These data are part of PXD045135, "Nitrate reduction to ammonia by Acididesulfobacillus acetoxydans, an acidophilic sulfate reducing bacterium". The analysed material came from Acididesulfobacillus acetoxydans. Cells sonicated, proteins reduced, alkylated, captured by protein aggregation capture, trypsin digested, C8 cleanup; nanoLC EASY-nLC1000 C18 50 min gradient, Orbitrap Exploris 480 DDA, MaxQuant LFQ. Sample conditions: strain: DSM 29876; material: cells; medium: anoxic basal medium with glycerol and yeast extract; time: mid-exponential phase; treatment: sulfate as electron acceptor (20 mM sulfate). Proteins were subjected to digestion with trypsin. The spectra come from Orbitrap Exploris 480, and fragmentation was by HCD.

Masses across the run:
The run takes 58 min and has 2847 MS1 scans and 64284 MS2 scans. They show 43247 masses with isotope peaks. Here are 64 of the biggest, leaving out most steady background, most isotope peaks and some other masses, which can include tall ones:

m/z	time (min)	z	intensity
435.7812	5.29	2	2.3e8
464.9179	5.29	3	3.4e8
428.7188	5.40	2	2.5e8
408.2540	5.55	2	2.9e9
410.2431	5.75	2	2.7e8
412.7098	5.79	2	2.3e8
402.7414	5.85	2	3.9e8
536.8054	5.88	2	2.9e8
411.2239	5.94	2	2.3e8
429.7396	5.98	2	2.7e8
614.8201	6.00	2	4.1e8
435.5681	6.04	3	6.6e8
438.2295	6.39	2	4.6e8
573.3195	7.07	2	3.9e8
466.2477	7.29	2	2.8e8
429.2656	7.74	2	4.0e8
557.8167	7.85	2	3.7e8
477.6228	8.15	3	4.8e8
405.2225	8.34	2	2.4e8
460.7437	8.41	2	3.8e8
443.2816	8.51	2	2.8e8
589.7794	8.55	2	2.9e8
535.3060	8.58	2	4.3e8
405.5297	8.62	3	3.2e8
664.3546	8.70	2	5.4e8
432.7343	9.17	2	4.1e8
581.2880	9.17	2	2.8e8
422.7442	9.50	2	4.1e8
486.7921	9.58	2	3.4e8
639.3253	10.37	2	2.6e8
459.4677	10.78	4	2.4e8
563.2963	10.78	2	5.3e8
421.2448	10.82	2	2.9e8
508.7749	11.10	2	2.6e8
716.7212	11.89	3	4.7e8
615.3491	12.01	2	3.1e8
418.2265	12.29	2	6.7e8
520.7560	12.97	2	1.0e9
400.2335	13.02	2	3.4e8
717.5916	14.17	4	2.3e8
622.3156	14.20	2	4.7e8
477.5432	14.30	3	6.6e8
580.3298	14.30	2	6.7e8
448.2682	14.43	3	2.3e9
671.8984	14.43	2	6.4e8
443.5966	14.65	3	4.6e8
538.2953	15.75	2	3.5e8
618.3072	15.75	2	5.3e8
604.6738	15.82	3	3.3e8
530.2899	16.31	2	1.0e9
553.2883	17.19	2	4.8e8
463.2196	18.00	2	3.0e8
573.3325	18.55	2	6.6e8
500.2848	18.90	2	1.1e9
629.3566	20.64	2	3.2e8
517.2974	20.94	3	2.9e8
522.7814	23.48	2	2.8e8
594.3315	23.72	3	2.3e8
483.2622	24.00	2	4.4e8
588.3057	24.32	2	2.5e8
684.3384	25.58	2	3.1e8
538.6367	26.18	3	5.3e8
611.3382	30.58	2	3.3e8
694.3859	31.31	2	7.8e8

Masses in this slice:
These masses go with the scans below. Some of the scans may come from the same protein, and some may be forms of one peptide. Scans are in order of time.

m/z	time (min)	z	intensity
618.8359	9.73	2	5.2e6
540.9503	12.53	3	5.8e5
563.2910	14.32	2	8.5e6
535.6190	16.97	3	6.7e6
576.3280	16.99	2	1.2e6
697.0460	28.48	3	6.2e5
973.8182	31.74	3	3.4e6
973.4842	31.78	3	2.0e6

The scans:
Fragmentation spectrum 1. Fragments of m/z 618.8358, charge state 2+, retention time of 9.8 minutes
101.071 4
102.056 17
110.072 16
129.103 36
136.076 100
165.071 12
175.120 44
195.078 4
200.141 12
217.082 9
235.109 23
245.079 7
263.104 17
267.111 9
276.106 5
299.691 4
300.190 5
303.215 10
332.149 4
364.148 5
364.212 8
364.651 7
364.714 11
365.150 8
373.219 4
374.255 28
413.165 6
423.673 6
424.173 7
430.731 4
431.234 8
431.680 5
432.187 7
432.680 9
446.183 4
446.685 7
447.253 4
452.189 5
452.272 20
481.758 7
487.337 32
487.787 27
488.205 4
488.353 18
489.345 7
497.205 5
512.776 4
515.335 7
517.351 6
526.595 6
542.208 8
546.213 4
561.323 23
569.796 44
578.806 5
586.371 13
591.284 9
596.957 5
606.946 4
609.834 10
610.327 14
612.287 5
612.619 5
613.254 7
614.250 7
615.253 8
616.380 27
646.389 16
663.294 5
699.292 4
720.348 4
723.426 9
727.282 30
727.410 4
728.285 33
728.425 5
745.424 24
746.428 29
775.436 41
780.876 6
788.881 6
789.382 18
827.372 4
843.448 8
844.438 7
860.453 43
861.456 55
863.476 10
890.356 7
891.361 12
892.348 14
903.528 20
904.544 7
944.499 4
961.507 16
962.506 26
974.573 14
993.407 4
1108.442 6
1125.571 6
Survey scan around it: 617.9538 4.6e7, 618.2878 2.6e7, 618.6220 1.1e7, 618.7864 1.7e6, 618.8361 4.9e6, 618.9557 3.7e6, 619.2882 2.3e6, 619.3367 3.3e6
Rank 1: DFAKEETLKR, almost certain, 99%
Peaks accounted for: 175.120 is y1, 303.215 is y2, 517.351 is y4, 646.389 is y5, 775.436 is y6, 903.528 is y7, 452.272 is y7++, 974.573 is y8, 487.787 is y8++, 561.323 is y9++, 263.104 is b2, 591.284 is b5, 235.109 is a2, 609.834 is p-H2O++, 610.327 is p-NH3++, 102.056 is E immonium
Apparently also in the isolation window: M(ox)QHEANYTDEELAKR (3+, m/z 617.62): 276.106 is b2, 374.255 is y3, 413.165 is b3, 487.337 is y4, 542.208 is b4, 616.380 is y5, 727.282 is b6, 745.424 is y6, 860.453 is y7, 890.356 is b7, 961.507 is y8

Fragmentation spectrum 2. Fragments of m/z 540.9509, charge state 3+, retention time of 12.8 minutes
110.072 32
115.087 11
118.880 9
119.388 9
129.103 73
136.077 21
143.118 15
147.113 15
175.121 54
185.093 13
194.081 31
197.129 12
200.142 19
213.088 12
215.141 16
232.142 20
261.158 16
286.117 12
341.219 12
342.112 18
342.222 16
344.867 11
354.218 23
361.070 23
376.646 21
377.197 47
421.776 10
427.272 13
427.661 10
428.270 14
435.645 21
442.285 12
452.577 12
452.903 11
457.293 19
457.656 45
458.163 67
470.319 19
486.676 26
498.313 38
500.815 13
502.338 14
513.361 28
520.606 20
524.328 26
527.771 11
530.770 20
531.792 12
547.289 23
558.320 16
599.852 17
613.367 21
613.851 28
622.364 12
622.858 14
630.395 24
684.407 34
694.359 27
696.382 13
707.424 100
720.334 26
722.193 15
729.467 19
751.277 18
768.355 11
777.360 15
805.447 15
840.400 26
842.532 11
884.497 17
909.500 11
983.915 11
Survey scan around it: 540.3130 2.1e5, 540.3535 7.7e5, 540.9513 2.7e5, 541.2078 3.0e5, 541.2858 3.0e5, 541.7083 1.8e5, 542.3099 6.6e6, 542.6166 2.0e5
Rank 1: ETM(ox)QDSALVQKINK, highly likely, 90%
Peaks accounted for: 147.113 is y1, 261.158 is y2, 502.338 is y4, 630.395 is y5, 729.467 is y6, 842.532 is y7, 421.776 is y7++, 457.293 is y8++, 500.815 is y9++, 558.320 is y10++, 622.364 is y11++, 129.103 is y1-H2O, 613.367 is y5-NH3, 613.851 is y11-NH3++, 213.088 is b2-H2O

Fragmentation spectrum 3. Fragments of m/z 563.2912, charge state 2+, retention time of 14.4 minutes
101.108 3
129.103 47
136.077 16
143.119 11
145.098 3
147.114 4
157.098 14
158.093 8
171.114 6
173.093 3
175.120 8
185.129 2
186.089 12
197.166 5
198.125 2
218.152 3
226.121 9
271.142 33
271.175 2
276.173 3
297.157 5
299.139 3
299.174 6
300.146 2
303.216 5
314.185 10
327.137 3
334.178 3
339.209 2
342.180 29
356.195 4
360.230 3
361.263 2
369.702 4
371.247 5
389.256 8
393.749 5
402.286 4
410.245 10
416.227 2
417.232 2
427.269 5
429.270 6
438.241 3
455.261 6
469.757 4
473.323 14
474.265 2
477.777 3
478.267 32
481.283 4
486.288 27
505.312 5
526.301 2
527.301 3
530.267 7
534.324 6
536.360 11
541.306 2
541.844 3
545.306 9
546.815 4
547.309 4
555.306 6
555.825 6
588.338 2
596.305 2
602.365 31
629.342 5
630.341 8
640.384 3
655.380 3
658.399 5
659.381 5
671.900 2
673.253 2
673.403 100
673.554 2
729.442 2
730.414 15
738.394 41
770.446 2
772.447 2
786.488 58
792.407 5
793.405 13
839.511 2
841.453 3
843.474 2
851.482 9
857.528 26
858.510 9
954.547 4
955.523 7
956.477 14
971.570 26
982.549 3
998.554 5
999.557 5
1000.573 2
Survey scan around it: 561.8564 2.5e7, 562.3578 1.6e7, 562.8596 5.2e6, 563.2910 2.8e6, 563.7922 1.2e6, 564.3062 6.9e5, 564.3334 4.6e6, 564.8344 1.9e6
Rank 1: AVYYVNGPSR, highly likely, 90%
Peaks accounted for: 175.120 is y1, 416.227 is y4, 530.267 is y5, 629.342 is y6, 792.407 is y7, 171.114 is b2, 334.178 is b3, 596.305 is b5, 158.093 is y1-NH3, 342.180 is y3-NH3, 143.119 is a2, 136.077 is Y immonium

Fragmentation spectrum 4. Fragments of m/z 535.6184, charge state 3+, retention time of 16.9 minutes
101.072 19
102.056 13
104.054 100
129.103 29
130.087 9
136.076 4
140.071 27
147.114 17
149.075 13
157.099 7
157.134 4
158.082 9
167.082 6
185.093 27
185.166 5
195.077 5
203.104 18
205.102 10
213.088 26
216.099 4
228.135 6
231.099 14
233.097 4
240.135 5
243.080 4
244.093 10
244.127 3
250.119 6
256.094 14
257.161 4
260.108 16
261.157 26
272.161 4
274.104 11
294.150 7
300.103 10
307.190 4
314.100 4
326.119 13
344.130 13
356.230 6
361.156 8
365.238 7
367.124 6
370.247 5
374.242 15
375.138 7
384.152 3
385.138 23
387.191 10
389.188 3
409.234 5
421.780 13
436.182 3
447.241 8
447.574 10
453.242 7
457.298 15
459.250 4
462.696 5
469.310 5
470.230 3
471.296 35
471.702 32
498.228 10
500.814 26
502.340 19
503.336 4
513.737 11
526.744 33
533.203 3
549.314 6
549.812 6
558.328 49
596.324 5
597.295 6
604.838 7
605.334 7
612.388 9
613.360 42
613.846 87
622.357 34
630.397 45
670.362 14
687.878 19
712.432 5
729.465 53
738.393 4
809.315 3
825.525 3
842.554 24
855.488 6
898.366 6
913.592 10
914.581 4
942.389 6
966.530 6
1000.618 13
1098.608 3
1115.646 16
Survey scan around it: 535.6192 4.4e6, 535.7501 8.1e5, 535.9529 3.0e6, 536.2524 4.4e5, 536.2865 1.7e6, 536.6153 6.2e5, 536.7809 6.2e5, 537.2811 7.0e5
Relative to scan 2, the neutral mass is about 16.00 Da lighter. The peaks in common include that scan's y4, y5, y6, y7++, y8++, y9++, y10++ and y11++.
Rank 1: ETMQDSALVQKINK, almost certain, 99%
Peaks accounted for: 147.114 is y1, 261.157 is y2, 374.242 is y3, 502.340 is y4, 630.397 is y5, 729.465 is y6, 365.238 is y6++, 842.554 is y7, 421.780 is y7++, 913.592 is y8, 457.298 is y8++, 1000.618 is y9, 500.814 is y9++, 1115.646 is y10, 558.328 is y10++, 622.357 is y11++, 687.878 is y12++, 231.099 is b2, 129.103 is y1-H2O, 130.087 is y1-NH3, 244.127 is y2-NH3, 356.230 is y3-H2O, 307.190 is y5-NH3++, 712.432 is y6-NH3, 825.525 is y7-NH3, 549.812 is y10-NH3++, 613.846 is y11-NH3++, 213.088 is b2-H2O, 344.130 is b3-H2O, 102.056 is a1, 203.104 is a2, 205.102 is int(TM-CO), 216.099 is int(QD-CO), 228.135 is int(VQ), 233.097 is int(TM), 244.093 is int(QD), 256.094 is int(DSA-H2O), 257.161 is int(QK), 260.108 is int(MQ), 272.161 is int(SAL), 274.104 is int(DSA), 361.156 is int(TMQ), 370.247 is int(QKI), 375.138 is int(MQD), 387.191 is int(DSAL), 101.072 is Q immonium, 104.054 is M immonium

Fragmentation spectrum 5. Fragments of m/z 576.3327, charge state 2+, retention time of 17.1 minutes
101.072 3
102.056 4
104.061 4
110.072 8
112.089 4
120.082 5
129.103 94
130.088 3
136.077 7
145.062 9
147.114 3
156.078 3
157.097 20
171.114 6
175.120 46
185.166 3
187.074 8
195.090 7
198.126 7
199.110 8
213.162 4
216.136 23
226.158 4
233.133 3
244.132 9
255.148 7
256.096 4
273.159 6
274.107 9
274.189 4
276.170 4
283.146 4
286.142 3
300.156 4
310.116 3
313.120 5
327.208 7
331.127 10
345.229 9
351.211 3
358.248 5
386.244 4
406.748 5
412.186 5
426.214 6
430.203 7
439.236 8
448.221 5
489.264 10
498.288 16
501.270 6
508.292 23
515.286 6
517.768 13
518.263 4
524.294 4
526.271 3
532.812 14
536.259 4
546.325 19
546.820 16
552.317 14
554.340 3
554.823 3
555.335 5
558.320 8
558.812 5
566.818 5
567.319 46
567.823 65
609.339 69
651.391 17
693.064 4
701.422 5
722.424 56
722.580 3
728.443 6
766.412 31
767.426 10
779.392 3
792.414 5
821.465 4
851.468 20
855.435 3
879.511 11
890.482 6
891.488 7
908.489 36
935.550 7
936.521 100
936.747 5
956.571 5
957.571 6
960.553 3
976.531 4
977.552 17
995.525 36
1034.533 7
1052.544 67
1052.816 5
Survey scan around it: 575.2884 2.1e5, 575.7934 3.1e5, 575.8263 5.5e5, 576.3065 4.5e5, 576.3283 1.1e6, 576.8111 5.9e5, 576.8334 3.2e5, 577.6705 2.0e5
Rank 1: SKGLDVIYTR, highly likely, 90%
Peaks accounted for: 175.120 is y1, 276.170 is y2, 439.236 is y3, 552.317 is y4, 651.391 is y5, 766.412 is y6, 879.511 is y7, 936.521 is y8, 532.812 is y9++, 216.136 is b2, 273.159 is b3, 386.244 is b4, 501.270 is b5, 977.552 is b9, 489.264 is b9++, 524.294 is y9-NH3++, 198.126 is b2-H2O, 199.110 is b2-NH3, 255.148 is b3-H2O, 358.248 is a4, 567.319 is p-H2O++, 567.823 is p-NH3++, 286.142 is int(GLD), 112.089 is R-NH3 immonium, 136.077 is Y immonium
Apparently also in the isolation window: VGSGEITYAVR (2+, m/z 576.31): 157.097 is b2, 244.132 is b3, 274.189 is y2, 345.229 is y3, 508.292 is y4, 609.339 is y5, 722.424 is y6, 851.468 is y7, 908.489 is y8, 995.525 is y9, 1052.544 is y10

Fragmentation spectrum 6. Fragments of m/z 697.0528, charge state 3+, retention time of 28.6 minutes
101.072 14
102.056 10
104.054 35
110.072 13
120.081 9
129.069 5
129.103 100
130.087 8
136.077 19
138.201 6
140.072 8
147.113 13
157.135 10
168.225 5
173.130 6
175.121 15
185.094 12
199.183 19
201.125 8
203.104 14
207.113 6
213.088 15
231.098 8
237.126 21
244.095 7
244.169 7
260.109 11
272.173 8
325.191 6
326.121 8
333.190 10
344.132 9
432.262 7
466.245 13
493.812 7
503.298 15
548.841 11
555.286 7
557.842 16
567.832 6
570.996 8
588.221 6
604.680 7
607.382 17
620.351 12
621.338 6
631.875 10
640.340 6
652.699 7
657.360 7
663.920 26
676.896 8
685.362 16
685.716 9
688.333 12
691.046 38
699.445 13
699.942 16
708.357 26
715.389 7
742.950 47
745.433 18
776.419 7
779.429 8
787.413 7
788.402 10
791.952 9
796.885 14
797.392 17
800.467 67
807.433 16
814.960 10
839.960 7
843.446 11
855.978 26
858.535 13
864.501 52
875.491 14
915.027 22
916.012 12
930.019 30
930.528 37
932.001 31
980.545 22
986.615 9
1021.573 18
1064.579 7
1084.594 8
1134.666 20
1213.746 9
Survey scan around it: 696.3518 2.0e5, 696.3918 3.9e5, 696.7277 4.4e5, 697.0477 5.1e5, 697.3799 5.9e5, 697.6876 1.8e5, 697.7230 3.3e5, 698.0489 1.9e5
Against scan 4, the neutral mass is about 484.30 Da heavier. Recurring here: scan 4's b2. Shifted by that mass, divided by the ion's charge: scan 4's y6 to 1213.746 (y11 here), y6++ to 607.382 (y11++ here), y7++ to 663.920 (y12++ here), y8++ to 699.445 (y13++ here), y9++ to 742.950 (y14++ here).
Rank 1: ETMQDSALVQKINKAVTGR, highly likely, 90%
Peaks accounted for: 175.121 is y1, 333.190 is y3, 432.262 is y4, 503.298 is y5, 745.433 is y7, 986.615 is y9, 493.812 is y9++, 557.842 is y10++, 1213.746 is y11, 607.382 is y11++, 663.920 is y12++, 699.445 is y13++, 742.950 is y14++, 800.467 is y15++, 864.501 is y16++, 930.019 is y17++, 620.351 is y17+++, 980.545 is y18++, 231.098 is b2, 548.841 is y10-H2O++, 791.952 is y15-NH3++, 855.978 is y16-NH3++, 213.088 is b2-H2O, 344.132 is b3-H2O, 102.056 is a1, 203.104 is a2, 691.046 is p-H2O+++, 173.130 is int(VT-CO), 201.125 is int(VT), 244.095 is int(QD), 260.109 is int(MQ), 101.072 is Q immonium, 104.054 is M immonium, 699.942 is y13++ M+1, 930.528 is y17++ M+1
Apparently also in the isolation window: KMAEAIAAGIQKVNSDITVK (3+, m/z 696.39): 147.113 is y1, 715.389 is b7, 776.419 is y7, 843.446 is b9, 875.491 is y8, 1084.594 is b11

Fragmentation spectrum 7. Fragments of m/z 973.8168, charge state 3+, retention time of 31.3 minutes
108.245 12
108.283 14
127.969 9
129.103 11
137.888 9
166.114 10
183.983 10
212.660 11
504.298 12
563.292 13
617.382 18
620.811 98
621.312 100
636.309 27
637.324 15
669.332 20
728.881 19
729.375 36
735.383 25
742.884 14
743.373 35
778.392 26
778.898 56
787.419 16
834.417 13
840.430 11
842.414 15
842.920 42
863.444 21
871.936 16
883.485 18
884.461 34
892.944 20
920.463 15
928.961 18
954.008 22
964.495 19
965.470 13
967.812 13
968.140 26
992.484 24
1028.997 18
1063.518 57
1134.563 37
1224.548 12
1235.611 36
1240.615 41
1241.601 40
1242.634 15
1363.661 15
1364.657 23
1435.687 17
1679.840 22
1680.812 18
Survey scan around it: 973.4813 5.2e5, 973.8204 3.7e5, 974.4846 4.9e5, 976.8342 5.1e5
Rank 1: RLYALHEQNDPFAQ(deam)TAAEQVFENAR, about even, 60%; else RLYALHEQNDPFAQTAAEQVFENAR picked at isotope +1, less likely, 35%
The 1 Da shift has two readings: isotope or deamidation.
Peaks accounted for under the best match: 636.309 is y5, 735.383 is y6, 863.444 is y7, 992.484 is y8, 1063.518 is y9, 1134.563 is y10, 1235.611 is y11, 1364.657 is y12, 1435.687 is y13, 504.298 is b4, 617.382 is b5, 883.485 is b7, 563.292 is b9++, 1240.615 is b10, 620.811 is b10++, 669.332 is b11++, 742.884 is b12++, 778.392 is b13++, 842.920 is b14++, 928.961 is b16++, 1028.997 is b18++, 967.812 is p-H2O+++, 968.140 is p-NH3+++, 621.312 is b10++ M+1

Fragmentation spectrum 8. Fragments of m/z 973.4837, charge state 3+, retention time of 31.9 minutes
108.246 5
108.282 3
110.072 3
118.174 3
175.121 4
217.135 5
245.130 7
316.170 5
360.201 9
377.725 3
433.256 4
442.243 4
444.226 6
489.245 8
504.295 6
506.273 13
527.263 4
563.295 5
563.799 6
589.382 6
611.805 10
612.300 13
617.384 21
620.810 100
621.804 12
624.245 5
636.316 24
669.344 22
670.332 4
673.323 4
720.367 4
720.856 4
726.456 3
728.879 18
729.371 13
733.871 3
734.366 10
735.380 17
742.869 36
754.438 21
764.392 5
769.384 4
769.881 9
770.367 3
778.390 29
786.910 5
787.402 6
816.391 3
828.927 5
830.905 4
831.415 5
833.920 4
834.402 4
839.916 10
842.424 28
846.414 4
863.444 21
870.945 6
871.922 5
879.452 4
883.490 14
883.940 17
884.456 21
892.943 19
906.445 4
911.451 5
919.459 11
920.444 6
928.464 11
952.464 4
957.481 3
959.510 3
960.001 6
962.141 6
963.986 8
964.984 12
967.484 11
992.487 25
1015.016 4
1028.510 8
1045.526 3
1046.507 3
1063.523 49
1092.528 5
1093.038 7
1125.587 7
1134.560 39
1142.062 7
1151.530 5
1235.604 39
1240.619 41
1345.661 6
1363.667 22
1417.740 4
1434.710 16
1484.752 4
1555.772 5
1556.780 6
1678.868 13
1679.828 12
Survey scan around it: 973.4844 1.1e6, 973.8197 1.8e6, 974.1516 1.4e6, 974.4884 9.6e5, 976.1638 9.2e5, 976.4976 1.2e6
Rank 1: RLYALHEQNDPFAQTAAEQVFENAR, almost certain, 99%
Peaks accounted for: 175.121 is y1, 360.201 is y3, 489.245 is y4, 245.130 is y4++, 636.316 is y5, 735.380 is y6, 863.444 is y7, 992.487 is y8, 1063.523 is y9, 1134.560 is y10, 1235.604 is y11, 1363.667 is y12, 1434.710 is y13, 839.916 is y15++, 1151.530 is y20++, 433.256 is b3, 217.135 is b3++, 504.295 is b4, 617.384 is b5, 754.438 is b6, 377.725 is b6++, 883.490 is b7, 442.243 is b7++, 506.273 is b8++, 1125.587 is b9, 563.295 is b9++, 1240.619 is b10, 620.810 is b10++, 669.344 is b11++, 1484.752 is b12, 742.869 is b12++, 1555.772 is b13, 778.390 is b13++, 842.424 is b14++, 892.943 is b15++, 928.464 is b16++, 963.986 is b17++, 1028.510 is b18++, 1092.528 is b19++, 1142.062 is b20++, 846.414 is y7-NH3, 1045.526 is y9-H2O, 1046.507 is y9-NH3, 1345.661 is y12-H2O, 673.323 is y12-H2O++, 830.905 is y15-H2O++, 831.415 is y15-NH3++, 611.805 is b10-H2O++, 612.300 is b10-NH3++, 733.871 is b12-H2O++, 734.366 is b12-NH3++, 769.384 is b13-H2O++, 769.881 is b13-NH3++, 833.920 is b14-NH3++, 883.940 is b15-H2O++, 919.459 is b16-H2O++, 589.382 is a5, 967.484 is p-H2O+++, 316.170 is int(PFA), 444.226 is int(PFAQ), 110.072 is H immonium, 563.799 is b9++ M+1, 1093.038 is b19++ M+1, 1556.780 is b13 M+1

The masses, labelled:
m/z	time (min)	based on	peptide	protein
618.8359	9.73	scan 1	DFAKEETLKR	htpG
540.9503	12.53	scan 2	ETM(ox)QDSALVQKINK	htpG
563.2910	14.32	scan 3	AVYYVNGPSR	htpG
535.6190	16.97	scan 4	ETMQDSALVQKINK	htpG
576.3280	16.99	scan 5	SKGLDVIYTR	htpG
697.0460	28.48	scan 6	ETMQDSALVQKINKAVTGR	htpG
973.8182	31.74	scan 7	RLYALHEQNDPFAQ(deam)TAAEQVFENAR (uncertain)	htpG
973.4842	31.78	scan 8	RLYALHEQNDPFAQTAAEQVFENAR	htpG

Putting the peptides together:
- Scans 1, 2, 3, 4, 5, 6, 7 and 8: 6 peptides of Chaperone protein HtpG (htpG, A0A8S0XBU3). These scans cover residues 185-194, 324-342, 415-424, 438-447 and 566-590 of its 615 residues.